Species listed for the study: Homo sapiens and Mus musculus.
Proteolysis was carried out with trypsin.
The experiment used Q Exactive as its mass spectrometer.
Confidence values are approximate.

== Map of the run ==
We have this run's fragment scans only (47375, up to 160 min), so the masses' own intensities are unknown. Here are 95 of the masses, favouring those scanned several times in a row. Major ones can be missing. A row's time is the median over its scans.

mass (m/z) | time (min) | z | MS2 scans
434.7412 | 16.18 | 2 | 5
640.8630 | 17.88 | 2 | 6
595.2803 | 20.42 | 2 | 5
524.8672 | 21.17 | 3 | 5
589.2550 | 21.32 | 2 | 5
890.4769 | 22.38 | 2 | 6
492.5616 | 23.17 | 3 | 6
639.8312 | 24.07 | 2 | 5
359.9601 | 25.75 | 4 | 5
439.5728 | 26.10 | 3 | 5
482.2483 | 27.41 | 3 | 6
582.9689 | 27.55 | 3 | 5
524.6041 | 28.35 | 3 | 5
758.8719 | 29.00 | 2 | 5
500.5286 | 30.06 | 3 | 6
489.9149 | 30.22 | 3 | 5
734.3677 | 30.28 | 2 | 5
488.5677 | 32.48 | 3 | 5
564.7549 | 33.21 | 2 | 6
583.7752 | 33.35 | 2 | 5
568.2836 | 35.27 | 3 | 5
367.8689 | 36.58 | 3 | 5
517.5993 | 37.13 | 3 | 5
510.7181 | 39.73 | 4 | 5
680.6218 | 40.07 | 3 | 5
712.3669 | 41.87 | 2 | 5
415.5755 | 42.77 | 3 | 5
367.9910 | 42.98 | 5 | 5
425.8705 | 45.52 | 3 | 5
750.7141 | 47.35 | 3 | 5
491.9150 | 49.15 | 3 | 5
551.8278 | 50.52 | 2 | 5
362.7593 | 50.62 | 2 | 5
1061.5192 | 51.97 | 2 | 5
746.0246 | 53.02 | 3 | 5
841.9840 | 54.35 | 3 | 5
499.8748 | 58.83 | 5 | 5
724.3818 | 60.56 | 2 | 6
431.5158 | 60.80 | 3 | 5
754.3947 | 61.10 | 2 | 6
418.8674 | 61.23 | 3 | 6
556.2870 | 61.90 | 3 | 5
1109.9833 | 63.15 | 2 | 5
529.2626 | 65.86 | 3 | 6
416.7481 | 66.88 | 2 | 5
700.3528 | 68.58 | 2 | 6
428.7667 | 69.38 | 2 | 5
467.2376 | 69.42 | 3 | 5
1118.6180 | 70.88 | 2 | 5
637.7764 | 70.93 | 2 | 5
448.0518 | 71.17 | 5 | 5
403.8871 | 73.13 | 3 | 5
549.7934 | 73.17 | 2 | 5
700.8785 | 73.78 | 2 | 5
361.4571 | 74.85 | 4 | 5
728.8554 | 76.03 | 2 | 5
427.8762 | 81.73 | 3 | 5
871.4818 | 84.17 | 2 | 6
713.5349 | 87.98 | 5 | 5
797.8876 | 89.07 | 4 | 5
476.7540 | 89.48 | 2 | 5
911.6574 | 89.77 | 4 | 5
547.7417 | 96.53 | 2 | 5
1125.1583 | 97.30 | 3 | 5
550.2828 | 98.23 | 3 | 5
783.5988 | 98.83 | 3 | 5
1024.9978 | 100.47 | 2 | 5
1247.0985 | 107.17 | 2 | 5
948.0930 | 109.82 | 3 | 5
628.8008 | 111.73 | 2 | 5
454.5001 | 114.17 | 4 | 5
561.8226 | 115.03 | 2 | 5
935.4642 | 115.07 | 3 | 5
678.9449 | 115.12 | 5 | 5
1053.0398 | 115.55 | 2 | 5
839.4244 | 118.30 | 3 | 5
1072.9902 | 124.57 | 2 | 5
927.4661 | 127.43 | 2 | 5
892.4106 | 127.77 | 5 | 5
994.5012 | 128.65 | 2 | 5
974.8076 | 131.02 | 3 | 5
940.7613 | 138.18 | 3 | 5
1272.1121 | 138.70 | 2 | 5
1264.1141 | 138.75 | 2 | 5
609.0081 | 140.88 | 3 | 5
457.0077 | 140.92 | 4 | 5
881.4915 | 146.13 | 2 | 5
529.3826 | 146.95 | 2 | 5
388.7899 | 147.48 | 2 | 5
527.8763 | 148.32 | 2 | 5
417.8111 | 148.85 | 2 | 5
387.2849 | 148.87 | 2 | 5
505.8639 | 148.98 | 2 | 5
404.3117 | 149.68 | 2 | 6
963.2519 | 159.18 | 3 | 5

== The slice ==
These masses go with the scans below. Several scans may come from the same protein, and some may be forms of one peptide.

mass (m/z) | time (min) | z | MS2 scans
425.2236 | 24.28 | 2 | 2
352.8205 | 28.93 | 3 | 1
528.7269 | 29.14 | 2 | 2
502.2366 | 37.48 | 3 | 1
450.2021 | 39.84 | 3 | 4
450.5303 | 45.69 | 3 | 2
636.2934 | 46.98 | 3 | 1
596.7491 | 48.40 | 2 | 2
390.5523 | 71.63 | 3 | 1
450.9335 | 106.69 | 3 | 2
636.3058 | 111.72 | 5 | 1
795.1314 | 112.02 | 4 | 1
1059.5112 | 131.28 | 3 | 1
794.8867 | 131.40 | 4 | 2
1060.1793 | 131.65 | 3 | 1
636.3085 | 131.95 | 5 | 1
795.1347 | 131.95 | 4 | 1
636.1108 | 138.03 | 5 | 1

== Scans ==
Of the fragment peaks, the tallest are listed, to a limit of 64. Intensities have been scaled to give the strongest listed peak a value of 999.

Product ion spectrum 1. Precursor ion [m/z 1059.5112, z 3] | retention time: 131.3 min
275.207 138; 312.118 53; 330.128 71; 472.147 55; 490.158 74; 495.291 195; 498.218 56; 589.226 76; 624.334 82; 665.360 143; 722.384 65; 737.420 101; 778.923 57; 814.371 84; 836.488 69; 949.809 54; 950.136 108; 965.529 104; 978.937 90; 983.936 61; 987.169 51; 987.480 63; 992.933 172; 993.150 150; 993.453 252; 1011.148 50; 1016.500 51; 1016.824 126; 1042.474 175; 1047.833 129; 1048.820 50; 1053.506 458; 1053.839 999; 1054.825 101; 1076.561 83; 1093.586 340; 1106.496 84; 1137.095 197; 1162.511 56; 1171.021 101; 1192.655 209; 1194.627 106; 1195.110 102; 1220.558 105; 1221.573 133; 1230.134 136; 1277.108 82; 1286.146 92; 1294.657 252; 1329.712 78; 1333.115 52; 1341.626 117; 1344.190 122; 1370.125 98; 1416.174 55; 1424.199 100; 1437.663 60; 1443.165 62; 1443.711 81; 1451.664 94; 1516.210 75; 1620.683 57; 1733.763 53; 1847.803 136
Interpretation: EAEC[Carbamidomethyl]VEADSGRLSSELNHVQEVLEGYKK (prob. 0.99)
Explained peaks: 275.21 y2, 312.12 b3-H2O, 330.13 b3, 472.15 b4-H2O, 490.16 b4, 495.29 y4, 589.23 b5, 624.33 y5, 665.36 y11(2+), 722.38 y12(2+), 737.42 y6, 778.92 y13(2+), 836.49 y7, 965.53 y8, 983.94 b18-H2O(2+), 992.93 b18(2+), 1016.50 y27(3+), 1042.47 b19(2+), 1053.51 precursor-H2O(3+), 1053.84 precursor-NH3(3+), 1076.56 y9-NH3, 1093.59 y9, 1106.50 b20(2+), 1137.10 y20(2+), 1162.51 b21-NH3(2+), 1171.02 b21(2+), 1192.66 y10, 1220.56 b22(2+), 1230.13 y22(2+), 1277.11 b23(2+), 1286.15 y23-NH3(2+), 1294.66 y23(2+), 1329.71 y11, 1333.12 b24-NH3(2+), 1341.63 b24(2+), 1344.19 y24(2+), 1370.13 b25(2+), 1424.20 y25(2+), 1443.17 b26-NH3(2+), 1451.66 b26(2+), 1620.68 b15, 1733.76 b16, 1847.80 b17

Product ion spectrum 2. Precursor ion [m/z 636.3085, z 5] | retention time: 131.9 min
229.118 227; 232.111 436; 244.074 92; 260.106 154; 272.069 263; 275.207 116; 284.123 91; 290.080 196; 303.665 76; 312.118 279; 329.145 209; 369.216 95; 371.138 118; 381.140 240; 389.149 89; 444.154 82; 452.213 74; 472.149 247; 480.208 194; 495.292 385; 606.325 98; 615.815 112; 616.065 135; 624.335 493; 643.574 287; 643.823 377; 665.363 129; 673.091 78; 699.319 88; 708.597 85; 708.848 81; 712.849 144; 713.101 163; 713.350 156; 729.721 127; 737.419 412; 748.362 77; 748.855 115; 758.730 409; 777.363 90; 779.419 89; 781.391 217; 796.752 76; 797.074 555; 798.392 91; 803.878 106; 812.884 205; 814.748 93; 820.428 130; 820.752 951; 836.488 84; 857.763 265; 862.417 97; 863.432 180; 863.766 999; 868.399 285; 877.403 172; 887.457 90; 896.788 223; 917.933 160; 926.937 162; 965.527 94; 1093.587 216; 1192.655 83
Against scan 1, the neutral mass is about 0.99 Da heavier. The peaks in common include that scan's y4, y5, y6, y7, y8, y9, y10 and y11(2+). Shifted by that mass, divided by the ion's charge: that scan's y13(2+) to 779.42.
Interpretation: EAEC[Carbamidomethyl]VEADSGRLSSELN[Deamidated]HVQEVLEGYKK (prob. 0.90) / EAEC[Carbamidomethyl]VEADSGRLSSELNHVQEVLEGYKK at M+1 (prob. 0.05)
A deamidated peptide is hard to tell from a heavier isotope of the unmodified one.
Explained peaks, assuming the first: 229.12 internal-VE, 232.11 internal-C[Carbamidomethyl]V-CO, 260.11 internal-C[Carbamidomethyl]V, 272.07 internal-EC[Carbamidomethyl]-H2O, 275.21 y2, 290.08 internal-EC[Carbamidomethyl], 303.67 y5-H2O(2+), 312.12 b3-H2O, 369.22 y6(2+), 371.14 internal-EC[Carbamidomethyl]V-H2O, 389.15 internal-EC[Carbamidomethyl]V, 472.15 b4-H2O, 495.29 y4, 606.33 y5-H2O, 624.34 y5, 665.36 y11(2+), 729.72 y19(3+), 737.42 y6, 758.73 y20(3+), 779.42 y13(2+), 797.07 y21(3+), 820.75 y22(3+), 836.49 y7, 863.77 y23(3+), 887.46 y15(2+), 896.79 y24(3+), 965.53 y8, 1093.59 y9, 1192.66 y10

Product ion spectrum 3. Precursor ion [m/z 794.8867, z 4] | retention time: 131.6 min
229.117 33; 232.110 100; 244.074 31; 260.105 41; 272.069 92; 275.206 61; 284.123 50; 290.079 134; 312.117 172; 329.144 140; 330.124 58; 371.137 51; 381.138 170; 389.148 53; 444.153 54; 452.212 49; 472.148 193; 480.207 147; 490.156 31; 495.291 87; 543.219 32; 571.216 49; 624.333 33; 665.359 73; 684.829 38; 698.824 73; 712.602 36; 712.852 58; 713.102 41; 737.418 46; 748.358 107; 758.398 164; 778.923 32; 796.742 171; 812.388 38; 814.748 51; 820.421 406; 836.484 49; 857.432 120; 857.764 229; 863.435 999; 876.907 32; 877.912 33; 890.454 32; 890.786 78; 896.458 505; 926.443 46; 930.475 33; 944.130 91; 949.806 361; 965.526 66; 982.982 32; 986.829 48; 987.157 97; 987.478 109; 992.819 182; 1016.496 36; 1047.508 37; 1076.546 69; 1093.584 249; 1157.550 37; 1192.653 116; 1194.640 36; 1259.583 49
The same neutral mass as scan 1, in a different charge state and at about the same time. Shared peaks include scan 1's y6, y7, y8, y9, y10, y11(2+), y13(2+) and y27(3+).
Interpretation: EAEC[Carbamidomethyl]VEADSGRLSSELNHVQEVLEGYKK (prob. 0.99)
Explained peaks: 229.12 internal-VE, 232.11 internal-C[Carbamidomethyl]V-CO, 260.11 internal-C[Carbamidomethyl]V, 272.07 internal-EC[Carbamidomethyl]-H2O, 275.21 y2, 290.08 internal-EC[Carbamidomethyl], 312.12 b3-H2O, 371.14 internal-EC[Carbamidomethyl]V-H2O, 389.15 internal-EC[Carbamidomethyl]V, 472.15 b4-H2O, 490.16 b4, 495.29 y4, 571.22 b5-H2O, 624.33 y5, 665.36 y11(2+), 712.60 y25(4+), 712.85 y25(4+) iso1, 713.10 y25(4+) iso2, 737.42 y6, 758.40 y20(3+), 778.92 y13(2+), 796.74 y21(3+), 820.42 y22(3+), 836.48 y7, 863.44 y23(3+), 896.46 y24(3+), 930.48 y16(2+), 949.81 y25(3+), 965.53 y8, 992.82 y26(3+), 1016.50 y27(3+), 1093.58 y9, 1192.65 y10

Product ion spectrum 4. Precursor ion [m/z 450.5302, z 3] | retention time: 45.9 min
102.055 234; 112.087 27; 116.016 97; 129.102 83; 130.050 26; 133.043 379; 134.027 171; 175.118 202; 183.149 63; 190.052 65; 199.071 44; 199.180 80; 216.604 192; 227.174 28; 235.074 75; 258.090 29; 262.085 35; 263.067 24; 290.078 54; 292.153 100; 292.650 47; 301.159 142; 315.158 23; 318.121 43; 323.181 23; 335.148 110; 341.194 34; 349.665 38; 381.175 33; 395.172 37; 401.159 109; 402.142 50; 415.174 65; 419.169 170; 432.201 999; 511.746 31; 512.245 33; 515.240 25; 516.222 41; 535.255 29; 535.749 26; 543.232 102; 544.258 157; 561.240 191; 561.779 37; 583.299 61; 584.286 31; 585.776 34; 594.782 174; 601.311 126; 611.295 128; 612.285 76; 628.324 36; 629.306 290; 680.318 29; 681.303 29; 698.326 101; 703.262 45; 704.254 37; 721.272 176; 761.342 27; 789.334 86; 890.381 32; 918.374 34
Interpretation: not identified

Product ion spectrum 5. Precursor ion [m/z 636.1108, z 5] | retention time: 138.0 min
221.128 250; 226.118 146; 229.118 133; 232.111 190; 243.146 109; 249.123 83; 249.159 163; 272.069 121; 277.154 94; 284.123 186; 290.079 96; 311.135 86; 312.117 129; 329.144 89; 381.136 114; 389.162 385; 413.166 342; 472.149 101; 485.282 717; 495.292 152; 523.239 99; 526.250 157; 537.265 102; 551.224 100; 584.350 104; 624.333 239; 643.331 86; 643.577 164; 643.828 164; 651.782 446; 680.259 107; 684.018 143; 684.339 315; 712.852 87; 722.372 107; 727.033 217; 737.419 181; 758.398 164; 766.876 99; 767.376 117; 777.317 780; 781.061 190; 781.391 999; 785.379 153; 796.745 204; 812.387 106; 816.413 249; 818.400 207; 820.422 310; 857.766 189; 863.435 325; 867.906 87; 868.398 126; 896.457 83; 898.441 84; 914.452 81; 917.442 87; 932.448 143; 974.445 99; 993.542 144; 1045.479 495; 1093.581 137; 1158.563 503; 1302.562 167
The same neutral mass as scan 3, in a different charge state, but 6 min later. The peaks in common include scan 3's y5, y6, y9, y20(3+), y21(3+), y22(3+), y23(3+) and y24(3+).
Interpretation: EAEC[Carbamidomethyl]VEADSGRLSSELNHVQEVLEGYKK (prob. 0.90)
Explained peaks: 312.12 b3-H2O, 472.15 b4-H2O, 495.29 y4, 624.33 y5, 722.37 y12(2+), 737.42 y6, 758.40 y20(3+), 796.75 y21(3+), 820.42 y22(3+), 863.44 y23(3+), 896.46 y24(3+), 1093.58 y9

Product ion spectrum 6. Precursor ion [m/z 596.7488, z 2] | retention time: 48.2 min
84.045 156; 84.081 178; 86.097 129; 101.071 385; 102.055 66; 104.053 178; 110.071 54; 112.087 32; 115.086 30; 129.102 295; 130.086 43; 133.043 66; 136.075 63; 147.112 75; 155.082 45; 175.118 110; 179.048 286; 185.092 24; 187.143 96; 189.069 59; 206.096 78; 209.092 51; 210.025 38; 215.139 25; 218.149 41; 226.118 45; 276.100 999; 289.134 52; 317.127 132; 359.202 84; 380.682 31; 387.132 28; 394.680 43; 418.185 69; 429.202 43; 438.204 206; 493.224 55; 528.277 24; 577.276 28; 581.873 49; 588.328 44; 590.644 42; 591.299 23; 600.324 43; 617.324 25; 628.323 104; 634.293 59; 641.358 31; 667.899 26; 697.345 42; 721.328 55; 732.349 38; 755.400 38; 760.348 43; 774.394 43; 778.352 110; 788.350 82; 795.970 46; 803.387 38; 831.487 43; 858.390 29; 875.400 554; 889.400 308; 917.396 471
Interpretation: C[Carbamidomethyl]TRPIC[Carbamidomethyl]EPC[Carbamidomethyl] (prob. 0.98)
Explained peaks: 84.05 Imm-E-H2O, 86.10 Imm-L/I, 102.06 Imm-E, 112.09 Imm-R-NH3, 133.04 a1, 179.05 y1, 276.10 y2, 387.13 y3-H2O, 394.68 b6(2+), 418.19 b3, 600.32 a5, 628.32 b5, 788.35 b6, 889.40 a7, 917.40 b7

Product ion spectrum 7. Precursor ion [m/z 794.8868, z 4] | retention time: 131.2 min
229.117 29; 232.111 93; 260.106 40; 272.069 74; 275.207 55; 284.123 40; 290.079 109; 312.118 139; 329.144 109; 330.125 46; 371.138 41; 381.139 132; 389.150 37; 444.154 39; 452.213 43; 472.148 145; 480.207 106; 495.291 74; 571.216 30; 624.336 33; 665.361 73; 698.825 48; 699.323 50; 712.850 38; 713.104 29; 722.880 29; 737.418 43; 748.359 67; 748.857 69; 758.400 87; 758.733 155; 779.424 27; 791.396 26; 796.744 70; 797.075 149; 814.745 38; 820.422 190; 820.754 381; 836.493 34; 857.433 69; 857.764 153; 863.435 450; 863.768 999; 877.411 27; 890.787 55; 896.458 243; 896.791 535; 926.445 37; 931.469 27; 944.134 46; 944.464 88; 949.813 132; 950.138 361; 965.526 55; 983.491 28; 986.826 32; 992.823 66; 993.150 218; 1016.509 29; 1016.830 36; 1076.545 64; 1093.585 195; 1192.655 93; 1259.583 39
The same precursor as scan 3 and at about the same time. Recurring here: that scan's y11(2+), y20(3+), y21(3+), y22(3+), y23(3+), y24(3+), y25(3+) and y26(3+).
Interpretation: EAEC[Carbamidomethyl]VEADSGRLSSELNHVQEVLEGYKK (prob. 0.99)
Explained peaks: 275.21 y2, 312.12 b3-H2O, 330.13 b3, 371.14 internal-EC[Carbamidomethyl]V-H2O, 389.15 internal-EC[Carbamidomethyl]V, 472.15 b4-H2O, 495.29 y4, 571.22 b5-H2O, 624.34 y5, 665.36 y11(2+), 737.42 y6, 758.40 y20(3+), 758.73 y20(3+) iso1, 796.74 y21(3+), 797.08 y21(3+) iso1, 820.42 y22(3+), 820.75 y22(3+) iso1, 836.49 y7, 863.44 y23(3+), 863.77 y23(3+) iso1, 896.46 y24(3+), 896.79 y24(3+) iso1, 949.81 y25(3+), 965.53 y8, 992.82 y26(3+), 993.15 y26(3+) iso1, 1093.59 y9, 1192.66 y10

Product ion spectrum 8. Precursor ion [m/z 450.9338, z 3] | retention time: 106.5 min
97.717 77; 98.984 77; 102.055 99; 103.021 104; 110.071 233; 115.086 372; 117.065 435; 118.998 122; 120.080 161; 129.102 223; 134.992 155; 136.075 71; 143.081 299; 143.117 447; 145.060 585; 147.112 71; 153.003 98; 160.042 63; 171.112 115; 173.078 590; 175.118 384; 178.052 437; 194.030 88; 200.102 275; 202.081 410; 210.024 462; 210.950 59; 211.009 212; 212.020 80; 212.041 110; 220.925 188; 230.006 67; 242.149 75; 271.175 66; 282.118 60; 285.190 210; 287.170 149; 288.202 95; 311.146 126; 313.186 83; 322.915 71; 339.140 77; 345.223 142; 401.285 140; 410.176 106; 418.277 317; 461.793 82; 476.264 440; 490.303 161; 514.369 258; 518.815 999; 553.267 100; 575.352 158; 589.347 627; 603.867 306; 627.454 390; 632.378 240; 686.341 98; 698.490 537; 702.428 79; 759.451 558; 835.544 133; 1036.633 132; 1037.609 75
Interpretation: SGGLGGSHALLLLR (prob. 0.99)
Explained peaks: 110.07 Imm-H, 117.07 a2, 143.12 internal-GL-CO, 145.06 b2, 171.11 internal-GL, 175.12 y1, 202.08 b3, 271.18 y2-NH3, 282.12 internal-GSH, 288.20 y2, 339.14 internal-GGSH, 401.29 y3, 418.28 y7(2+), 461.79 y8(2+), 490.30 y9(2+), 514.37 y4, 518.82 y10(2+), 575.35 y11(2+), 603.87 y12(2+), 627.45 y5, 632.38 y13(2+), 698.49 y6, 835.54 y7

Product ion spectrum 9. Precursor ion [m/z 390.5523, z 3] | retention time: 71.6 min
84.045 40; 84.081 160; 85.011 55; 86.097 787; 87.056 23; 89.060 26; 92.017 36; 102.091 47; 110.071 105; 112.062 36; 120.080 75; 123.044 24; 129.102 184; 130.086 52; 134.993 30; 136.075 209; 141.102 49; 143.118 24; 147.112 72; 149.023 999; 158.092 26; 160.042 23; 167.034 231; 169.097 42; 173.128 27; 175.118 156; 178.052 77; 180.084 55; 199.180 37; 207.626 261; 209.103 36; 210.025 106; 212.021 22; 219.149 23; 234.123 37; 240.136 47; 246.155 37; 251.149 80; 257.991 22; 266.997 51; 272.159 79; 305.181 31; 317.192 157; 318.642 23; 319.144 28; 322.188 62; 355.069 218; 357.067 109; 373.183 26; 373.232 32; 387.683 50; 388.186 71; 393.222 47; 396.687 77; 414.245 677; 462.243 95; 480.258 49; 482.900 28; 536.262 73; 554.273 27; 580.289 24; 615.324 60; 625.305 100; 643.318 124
Interpretation: LHAASYLPAAR (prob. 0.99)
Explained peaks: 86.10 Imm-L/I, 110.07 Imm-H, 136.08 Imm-Y, 141.10 internal-PA-CO, 158.09 y1-NH3, 169.10 internal-PA, 175.12 y1, 207.63 y4(2+), 209.10 internal-HA, 246.16 y2, 251.15 b2, 317.19 y3, 322.19 b3, 393.22 b4, 414.25 y4, 462.24 b5-H2O, 480.26 b5, 615.32 a6, 625.31 b6-H2O, 643.32 b6

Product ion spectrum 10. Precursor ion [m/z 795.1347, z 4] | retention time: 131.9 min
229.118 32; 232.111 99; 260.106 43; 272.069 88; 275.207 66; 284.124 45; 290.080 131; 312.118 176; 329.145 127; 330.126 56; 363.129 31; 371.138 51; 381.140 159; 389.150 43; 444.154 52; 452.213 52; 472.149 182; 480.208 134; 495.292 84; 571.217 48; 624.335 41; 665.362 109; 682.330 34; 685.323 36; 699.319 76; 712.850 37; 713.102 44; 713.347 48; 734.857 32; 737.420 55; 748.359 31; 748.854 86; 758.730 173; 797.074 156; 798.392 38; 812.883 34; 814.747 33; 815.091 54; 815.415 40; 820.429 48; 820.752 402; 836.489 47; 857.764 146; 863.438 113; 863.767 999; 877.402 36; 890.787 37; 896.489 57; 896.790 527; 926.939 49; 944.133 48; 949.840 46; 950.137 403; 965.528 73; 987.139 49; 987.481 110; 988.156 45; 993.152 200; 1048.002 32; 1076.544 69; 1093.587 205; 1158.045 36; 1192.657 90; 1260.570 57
Interpretation: EAEC[Carbamidomethyl]VEADSGRLSSELNHVQEVLEGYKK at M+1 (prob. 0.80) / EAEC[Carbamidomethyl]VEADSGRLSSELN[Deamidated]HVQEVLEGYKK (prob. 0.05)
A deamidated peptide is hard to tell from a heavier isotope of the unmodified one.
Explained peaks, assuming the first: 275.21 y2, 312.12 b3-H2O, 330.13 b3, 371.14 internal-EC[Carbamidomethyl]V-H2O, 389.15 internal-EC[Carbamidomethyl]V, 472.15 b4-H2O, 495.29 y4, 571.22 b5-H2O, 624.34 y5, 665.36 y11(2+), 737.42 y6, 820.43 y22(3+), 836.49 y7, 863.44 y23(3+), 863.77 y23(3+) iso1, 965.53 y8, 1093.59 y9, 1192.66 y10

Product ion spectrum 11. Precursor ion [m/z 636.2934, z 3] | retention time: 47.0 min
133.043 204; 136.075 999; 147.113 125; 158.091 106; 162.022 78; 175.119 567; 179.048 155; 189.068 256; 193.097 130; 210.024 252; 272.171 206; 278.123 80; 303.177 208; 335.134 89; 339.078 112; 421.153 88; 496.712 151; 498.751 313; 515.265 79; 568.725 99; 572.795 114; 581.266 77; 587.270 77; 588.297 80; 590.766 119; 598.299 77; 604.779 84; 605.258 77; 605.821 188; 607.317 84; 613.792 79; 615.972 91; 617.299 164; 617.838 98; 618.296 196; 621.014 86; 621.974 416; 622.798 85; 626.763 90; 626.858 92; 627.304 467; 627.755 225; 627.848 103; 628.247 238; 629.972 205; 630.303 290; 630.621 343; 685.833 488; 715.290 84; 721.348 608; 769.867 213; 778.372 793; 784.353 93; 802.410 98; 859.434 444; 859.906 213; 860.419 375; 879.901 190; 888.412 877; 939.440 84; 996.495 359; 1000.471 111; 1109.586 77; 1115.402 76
Interpretation: MGYNAC[Carbamidomethyl]TLHGGKGQEQR (prob. 0.99)
Explained peaks: 133.04 Imm-C(cam), 136.08 Imm-Y, 158.09 y1-NH3, 175.12 y1, 189.07 b2, 303.18 y2, 335.13 internal-GYN, 498.75 y9(2+), 605.82 y11(2+), 617.30 y5, 630.62 precursor-NH3(3+), 685.83 y12(2+), 721.35 y13(2+), 769.87 y14-NH3(2+), 778.37 y14(2+), 802.41 y7, 859.43 y8, 859.91 y15(2+), 879.90 y16-NH3(2+), 888.41 y16(2+), 996.50 y9, 1109.59 y10

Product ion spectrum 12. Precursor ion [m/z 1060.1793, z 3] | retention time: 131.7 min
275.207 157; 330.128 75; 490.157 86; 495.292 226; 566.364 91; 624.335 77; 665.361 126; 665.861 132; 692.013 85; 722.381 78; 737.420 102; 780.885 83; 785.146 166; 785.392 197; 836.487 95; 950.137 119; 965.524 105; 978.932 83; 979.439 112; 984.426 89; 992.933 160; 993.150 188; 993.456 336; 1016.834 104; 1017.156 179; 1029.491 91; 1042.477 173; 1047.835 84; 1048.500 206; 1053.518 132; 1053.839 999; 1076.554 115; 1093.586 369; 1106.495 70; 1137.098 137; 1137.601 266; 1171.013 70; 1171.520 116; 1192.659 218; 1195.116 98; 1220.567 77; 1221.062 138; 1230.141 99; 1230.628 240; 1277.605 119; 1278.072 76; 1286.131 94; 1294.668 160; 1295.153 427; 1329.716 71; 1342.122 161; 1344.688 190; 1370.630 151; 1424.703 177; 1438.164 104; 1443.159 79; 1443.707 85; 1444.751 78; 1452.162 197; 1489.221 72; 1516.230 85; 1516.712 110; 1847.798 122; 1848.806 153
Interpretation: EAEC[Carbamidomethyl]VEADSGRLSSELNHVQEVLEGYKK at M+2 (prob. 0.90) / EAEC[Carbamidomethyl]VEADSGRLSSELN[Deamidated]HVQEVLEGYKK at M+1 (prob. 0.10)
A deamidated peptide is hard to tell from a heavier isotope of the unmodified one.
Explained peaks, assuming the first: 275.21 y2, 330.13 b3, 490.16 b4, 495.29 y4, 624.34 y5, 665.36 y11(2+), 665.86 y11(2+) iso1, 722.38 y12(2+), 737.42 y6, 836.49 y7, 965.52 y8, 984.43 b18-NH3(2+), 992.93 b18(2+), 1042.48 b19(2+), 1053.52 precursor-H2O(3+), 1053.84 precursor-NH3(3+), 1076.55 y9-NH3, 1093.59 y9, 1106.50 b20(2+), 1137.10 y20(2+), 1137.60 y20(2+) iso1, 1171.01 b21(2+), 1171.52 b21(2+) iso1, 1192.66 y10, 1220.57 b22(2+), 1221.06 b22(2+) iso1, 1230.14 y22(2+), 1286.13 y23-NH3(2+), 1294.67 y23(2+), 1329.72 y11, 1443.16 b26-NH3(2+), 1847.80 b17, 1848.81 b17 iso1

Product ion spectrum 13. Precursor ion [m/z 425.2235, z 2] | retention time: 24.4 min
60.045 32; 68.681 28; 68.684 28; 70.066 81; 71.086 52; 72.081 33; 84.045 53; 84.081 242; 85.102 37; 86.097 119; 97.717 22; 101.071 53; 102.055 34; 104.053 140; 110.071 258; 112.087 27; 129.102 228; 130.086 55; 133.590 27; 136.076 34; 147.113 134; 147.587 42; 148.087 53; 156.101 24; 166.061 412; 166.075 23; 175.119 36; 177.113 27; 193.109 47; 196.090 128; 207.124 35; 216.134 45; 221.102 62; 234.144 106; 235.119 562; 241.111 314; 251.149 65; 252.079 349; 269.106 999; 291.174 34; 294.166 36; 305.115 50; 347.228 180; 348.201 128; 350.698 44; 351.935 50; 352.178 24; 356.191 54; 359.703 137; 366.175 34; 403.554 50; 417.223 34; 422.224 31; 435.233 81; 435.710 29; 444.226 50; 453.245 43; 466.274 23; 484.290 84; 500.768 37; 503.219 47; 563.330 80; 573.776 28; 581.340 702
Interpretation: MHPHLSK (prob. 0.99)
Explained peaks: 60.05 Imm-S, 70.07 Imm-P, 84.08 Imm-K-NH3, 86.10 Imm-L/I, 104.05 Imm-M, 110.07 Imm-H, 129.10 y1-H2O, 130.09 y1-NH3, 147.11 y1, 207.12 internal-HP-CO, 216.13 y2-H2O, 234.14 y2, 235.12 internal-HP, 241.11 a2, 251.15 internal-HL, 269.11 b2, 291.17 y5(2+), 347.23 y3, 348.20 internal-PHL, 350.70 y6-H2O(2+), 359.70 y6(2+), 435.23 internal-PHLS, 466.27 y4-H2O, 484.29 y4, 503.22 b4, 563.33 y5-H2O, 581.34 y5

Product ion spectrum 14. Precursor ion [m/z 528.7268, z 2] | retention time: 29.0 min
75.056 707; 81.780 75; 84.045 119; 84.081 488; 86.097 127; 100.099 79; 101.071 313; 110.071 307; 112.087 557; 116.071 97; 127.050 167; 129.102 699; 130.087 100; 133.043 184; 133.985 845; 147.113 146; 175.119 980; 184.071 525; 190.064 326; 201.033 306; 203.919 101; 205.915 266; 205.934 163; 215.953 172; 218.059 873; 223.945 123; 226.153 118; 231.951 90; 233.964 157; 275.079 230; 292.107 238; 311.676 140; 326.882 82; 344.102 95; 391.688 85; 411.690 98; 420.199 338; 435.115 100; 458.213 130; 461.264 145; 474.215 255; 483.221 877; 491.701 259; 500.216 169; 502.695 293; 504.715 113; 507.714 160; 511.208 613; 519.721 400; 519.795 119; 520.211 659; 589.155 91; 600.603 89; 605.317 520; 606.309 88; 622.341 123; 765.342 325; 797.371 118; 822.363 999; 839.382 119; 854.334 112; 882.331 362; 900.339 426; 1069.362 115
Interpretation: GC[Carbamidomethyl]GC[Carbamidomethyl]GSFRR (prob. 0.98)
Explained peaks: 112.09 Imm-R-NH3, 133.04 Imm-C(cam), 175.12 y1, 190.06 a2, 218.06 b2, 275.08 b3, 311.68 y5(2+), 391.69 y6(2+), 411.69 y7-NH3(2+), 420.20 y7(2+), 435.12 b4, 461.26 y3-NH3, 491.70 y8-NH3(2+), 500.22 y8(2+), 519.72 precursor-H2O(2+), 520.21 precursor-NH3(2+), 605.32 y5-NH3, 622.34 y5, 765.34 y6-NH3, 822.36 y7-NH3, 839.38 y7, 854.33 a8, 882.33 b8

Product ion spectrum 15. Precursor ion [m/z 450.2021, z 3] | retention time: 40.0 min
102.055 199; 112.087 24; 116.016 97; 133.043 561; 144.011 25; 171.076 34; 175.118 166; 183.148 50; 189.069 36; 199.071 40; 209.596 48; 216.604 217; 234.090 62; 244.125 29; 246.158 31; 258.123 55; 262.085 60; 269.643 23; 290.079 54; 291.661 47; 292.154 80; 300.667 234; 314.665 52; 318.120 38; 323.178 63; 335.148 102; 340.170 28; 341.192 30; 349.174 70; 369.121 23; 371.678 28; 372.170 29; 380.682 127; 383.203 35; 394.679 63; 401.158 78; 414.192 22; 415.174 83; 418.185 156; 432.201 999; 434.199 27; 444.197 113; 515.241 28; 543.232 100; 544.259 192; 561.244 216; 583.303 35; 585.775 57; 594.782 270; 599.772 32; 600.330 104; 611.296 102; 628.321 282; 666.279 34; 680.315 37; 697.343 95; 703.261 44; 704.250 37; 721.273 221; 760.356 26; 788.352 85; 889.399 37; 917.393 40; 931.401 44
Against scan 6, the neutral mass is about 156.10 Da heavier. Shared peaks include that scan's b3, b5, b6, b6(2+) and b7. Moved by the same mass: that scan's y1 to 335.15 (y2 here), y2 to 432.20 (y3 here).
Interpretation: C[Carbamidomethyl]TRPIC[Carbamidomethyl]EPC[Carbamidomethyl]R (prob. 0.99)
Explained peaks: 102.06 Imm-E, 112.09 Imm-R-NH3, 133.04 a1, 175.12 y1, 209.60 b3(2+), 216.60 y3(2+), 234.09 a2, 258.12 b4(2+), 262.09 b2, 290.08 internal-C[Carbamidomethyl]E, 314.67 b5(2+), 318.12 y2-NH3, 335.15 y2, 394.68 b6(2+), 401.16 b3-NH3, 414.19 y3-H2O, 415.17 y3-NH3, 418.19 b3, 432.20 y3, 444.20 precursor-H2O(3+), 515.24 b4, 543.23 y4-H2O, 544.26 y8(2+), 561.24 y4, 585.78 y9-H2O(2+), 594.78 y9(2+), 600.33 a5, 611.30 b5-NH3, 628.32 b5, 703.26 y5-H2O, 704.25 y5-NH3, 721.27 y5, 760.36 a6, 788.35 b6, 889.40 a7, 917.39 b7, 931.40 y7

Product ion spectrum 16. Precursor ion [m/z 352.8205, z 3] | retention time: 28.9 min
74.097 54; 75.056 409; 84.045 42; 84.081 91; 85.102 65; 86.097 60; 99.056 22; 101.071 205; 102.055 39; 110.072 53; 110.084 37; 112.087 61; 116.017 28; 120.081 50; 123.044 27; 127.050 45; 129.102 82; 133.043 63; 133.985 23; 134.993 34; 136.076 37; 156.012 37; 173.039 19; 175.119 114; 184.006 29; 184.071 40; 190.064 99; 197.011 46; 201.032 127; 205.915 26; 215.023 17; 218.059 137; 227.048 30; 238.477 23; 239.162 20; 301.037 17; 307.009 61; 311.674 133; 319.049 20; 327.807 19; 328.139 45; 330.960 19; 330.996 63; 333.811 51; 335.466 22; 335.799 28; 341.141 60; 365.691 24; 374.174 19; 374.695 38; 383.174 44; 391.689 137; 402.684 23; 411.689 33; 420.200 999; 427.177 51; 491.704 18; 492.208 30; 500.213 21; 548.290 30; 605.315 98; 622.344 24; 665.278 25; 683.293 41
Same neutral mass as scan 14, in a different charge state and at about the same time. The peaks in common include that scan's b2, y1, y5, y5(2+), y6(2+), y7(2+) and y8(2+).
Interpretation: GC[Carbamidomethyl]GC[Carbamidomethyl]GSFRR (prob. 0.99)
Explained peaks: 112.09 Imm-R-NH3, 120.08 Imm-F, 133.04 Imm-C(cam), 175.12 y1, 190.06 a2, 218.06 b2, 311.67 y5(2+), 333.81 y8(3+), 383.17 y6-NH3(2+), 391.69 y6(2+), 411.69 y7-NH3(2+), 420.20 y7(2+), 491.70 y8-NH3(2+), 500.21 y8(2+), 548.29 y4-NH3, 605.32 y5-NH3, 622.34 y5

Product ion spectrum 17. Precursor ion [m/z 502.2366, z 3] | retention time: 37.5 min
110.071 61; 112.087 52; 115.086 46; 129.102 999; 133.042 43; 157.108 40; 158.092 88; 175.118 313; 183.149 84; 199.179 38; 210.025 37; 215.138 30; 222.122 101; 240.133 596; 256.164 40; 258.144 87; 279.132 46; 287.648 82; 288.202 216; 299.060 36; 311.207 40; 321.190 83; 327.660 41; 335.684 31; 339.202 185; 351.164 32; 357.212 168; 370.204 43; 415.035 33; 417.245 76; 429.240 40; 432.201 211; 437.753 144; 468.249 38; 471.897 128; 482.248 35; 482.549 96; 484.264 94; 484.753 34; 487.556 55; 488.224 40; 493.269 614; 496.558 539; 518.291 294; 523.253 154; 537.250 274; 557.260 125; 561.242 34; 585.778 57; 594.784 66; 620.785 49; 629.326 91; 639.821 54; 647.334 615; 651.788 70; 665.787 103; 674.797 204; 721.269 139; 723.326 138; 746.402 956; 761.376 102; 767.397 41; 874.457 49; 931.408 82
Relative to scan 15, the neutral mass is about 156.10 Da heavier. Recurring here: scan 15's y1, y3, y4, y5, y7 and y9(2+). Moved by the same mass, divided by the ion's charge: scan 15's b3(2+) to 287.65 (b4(2+) here).
Interpretation: RC[Carbamidomethyl]TRPIC[Carbamidomethyl]EPC[Carbamidomethyl]R (prob. 0.99)
Explained peaks: 112.09 Imm-R-NH3, 133.04 Imm-C(cam), 157.11 y1-H2O, 158.09 y1-NH3, 175.12 y1, 279.13 b4-NH3(2+), 287.65 b4(2+), 327.66 b5-NH3(2+), 432.20 y3, 496.56 precursor-NH3(3+), 537.25 b8(2+), 557.26 b4-NH3, 561.24 y4, 585.78 b9(2+), 594.78 y9(2+), 665.79 b10(2+), 674.80 y10(2+), 721.27 y5, 767.40 b6-NH3, 931.41 y7

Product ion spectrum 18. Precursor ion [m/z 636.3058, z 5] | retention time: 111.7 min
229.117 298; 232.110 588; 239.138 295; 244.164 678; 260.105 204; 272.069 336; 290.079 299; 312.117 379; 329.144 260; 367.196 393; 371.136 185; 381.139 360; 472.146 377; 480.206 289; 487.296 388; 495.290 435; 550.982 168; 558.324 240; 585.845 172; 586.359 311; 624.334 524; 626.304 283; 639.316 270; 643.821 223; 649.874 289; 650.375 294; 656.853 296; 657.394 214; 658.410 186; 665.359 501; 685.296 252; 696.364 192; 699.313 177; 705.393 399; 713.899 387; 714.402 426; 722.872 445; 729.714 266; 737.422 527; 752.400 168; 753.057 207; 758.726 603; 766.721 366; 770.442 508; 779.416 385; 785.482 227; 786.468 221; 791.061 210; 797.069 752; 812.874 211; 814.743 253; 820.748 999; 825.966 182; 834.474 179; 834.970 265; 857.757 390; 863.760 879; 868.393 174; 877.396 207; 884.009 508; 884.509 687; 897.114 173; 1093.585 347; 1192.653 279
Same precursor as scan 2, but 20 min earlier. Shared peaks include that scan's y10, y11(2+), y13(2+), y19(3+), y20(3+), y21(3+), y22(3+) and y23(3+).
Interpretation: EAEC[Carbamidomethyl]VEADSGRLSSELN[Deamidated]HVQEVLEGYKK (prob. 0.90)
Explained peaks: 312.12 b3-H2O, 472.15 b4-H2O, 495.29 y4, 624.33 y5, 656.85 y11-NH3(2+), 665.36 y11(2+), 722.87 y12(2+), 729.71 y19(3+), 737.42 y6, 758.73 y20(3+), 779.42 y13(2+), 797.07 y21(3+), 820.75 y22(3+), 863.76 y23(3+), 1093.59 y9, 1192.65 y10

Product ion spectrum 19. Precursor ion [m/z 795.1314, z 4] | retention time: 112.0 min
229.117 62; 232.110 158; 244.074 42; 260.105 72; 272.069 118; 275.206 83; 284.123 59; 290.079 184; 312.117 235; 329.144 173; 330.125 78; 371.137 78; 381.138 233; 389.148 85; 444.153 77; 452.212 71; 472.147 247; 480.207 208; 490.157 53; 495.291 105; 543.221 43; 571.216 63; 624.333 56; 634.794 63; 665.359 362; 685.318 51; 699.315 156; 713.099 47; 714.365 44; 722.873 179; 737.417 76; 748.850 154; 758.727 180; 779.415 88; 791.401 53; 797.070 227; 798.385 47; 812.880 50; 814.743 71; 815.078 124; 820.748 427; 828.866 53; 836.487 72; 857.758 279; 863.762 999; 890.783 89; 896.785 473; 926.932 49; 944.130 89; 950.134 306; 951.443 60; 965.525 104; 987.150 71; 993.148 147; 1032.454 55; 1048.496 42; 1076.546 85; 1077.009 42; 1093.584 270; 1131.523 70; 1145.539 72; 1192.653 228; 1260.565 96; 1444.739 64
Same neutral mass as scan 18, at another charge and at about the same time. Shared peaks include scan 18's y10, y11(2+), y12(2+), y13(2+), y20(3+), y21(3+), y22(3+) and y23(3+).
Interpretation: EAEC[Carbamidomethyl]VEADSGRLSSELN[Deamidated]HVQEVLEGYKK (prob. 0.99)
Explained peaks: 229.12 internal-VE, 232.11 internal-C[Carbamidomethyl]V-CO, 260.11 internal-C[Carbamidomethyl]V, 272.07 internal-EC[Carbamidomethyl]-H2O, 275.21 y2, 290.08 internal-EC[Carbamidomethyl], 312.12 b3-H2O, 330.13 b3, 371.14 internal-EC[Carbamidomethyl]V-H2O, 389.15 internal-EC[Carbamidomethyl]V, 472.15 b4-H2O, 490.16 b4, 495.29 y4, 571.22 b5-H2O, 624.33 y5, 665.36 y11(2+), 714.37 y12-NH3(2+), 722.87 y12(2+), 737.42 y6, 758.73 y20(3+), 779.42 y13(2+), 797.07 y21(3+), 820.75 y22(3+), 836.49 y7, 863.76 y23(3+), 896.79 y24(3+), 950.13 y25(3+), 965.53 y8, 993.15 y26(3+), 1093.58 y9, 1192.65 y10, 1444.74 y12

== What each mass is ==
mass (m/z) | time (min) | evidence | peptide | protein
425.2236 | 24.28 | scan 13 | MHPHLSK | RNPS1
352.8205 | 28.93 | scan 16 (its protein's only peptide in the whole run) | GC[Carbamidomethyl]GC[Carbamidomethyl]GSFRR | KRTAP19-5 of Homo sapiens (or a close relative), a contaminant (rests on one peptide)
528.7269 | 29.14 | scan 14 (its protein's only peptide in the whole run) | GC[Carbamidomethyl]GC[Carbamidomethyl]GSFRR | KRTAP19-5 of Homo sapiens (or a close relative), a contaminant (rests on one peptide)
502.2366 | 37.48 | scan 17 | RC[Carbamidomethyl]TRPIC[Carbamidomethyl]EPC[Carbamidomethyl]R | KRTAP2-1 of Homo sapiens (or a close relative), a contaminant
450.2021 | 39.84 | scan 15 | C[Carbamidomethyl]TRPIC[Carbamidomethyl]EPC[Carbamidomethyl]R | KRTAP2-1 of Homo sapiens (or a close relative), a contaminant
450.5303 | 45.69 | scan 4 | not assigned | -
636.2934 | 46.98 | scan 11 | MGYNAC[Carbamidomethyl]TLHGGKGQEQR | DDX23
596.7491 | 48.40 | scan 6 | C[Carbamidomethyl]TRPIC[Carbamidomethyl]EPC[Carbamidomethyl] | KRTAP2-1 of Homo sapiens (or a close relative), a contaminant
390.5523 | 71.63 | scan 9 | LHAASYLPAAR | LRPPRC
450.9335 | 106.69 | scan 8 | SGGLGGSHALLLLR | LRPPRC
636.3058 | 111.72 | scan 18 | EAEC[Carbamidomethyl]VEADSGRLSSELN[Deamidated]HVQEVLEGYKK | -
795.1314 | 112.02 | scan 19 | EAEC[Carbamidomethyl]VEADSGRLSSELN[Deamidated]HVQEVLEGYKK | -
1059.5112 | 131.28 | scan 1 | EAEC[Carbamidomethyl]VEADSGRLSSELNHVQEVLEGYKK | -
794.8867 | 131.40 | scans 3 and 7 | EAEC[Carbamidomethyl]VEADSGRLSSELNHVQEVLEGYKK | -
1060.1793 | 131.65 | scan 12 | EAEC[Carbamidomethyl]VEADSGRLSSELNHVQEVLEGYKK at M+2 | -
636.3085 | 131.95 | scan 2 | EAEC[Carbamidomethyl]VEADSGRLSSELN[Deamidated]HVQEVLEGYKK | -
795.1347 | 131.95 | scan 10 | EAEC[Carbamidomethyl]VEADSGRLSSELNHVQEVLEGYKK at M+1 (uncertain) | -
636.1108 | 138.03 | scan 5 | EAEC[Carbamidomethyl]VEADSGRLSSELNHVQEVLEGYKK | -

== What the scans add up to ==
- Scans 6, 15 and 17: 3 peptides of Keratin-associated protein 2-1 (KRTAP2-1, Q9BYU5, Homo sapiens), a common contaminant. These scans cover residues 49-59 of its 128 residues. Each could also come from a close relative.
- Scans 8 and 9: 2 peptides of Leucine-rich PPR motif-containing protein, mitochondrial (LRPPRC, P42704, Homo sapiens). These scans cover residues 34-44 and 115-128 of its 1394 residues.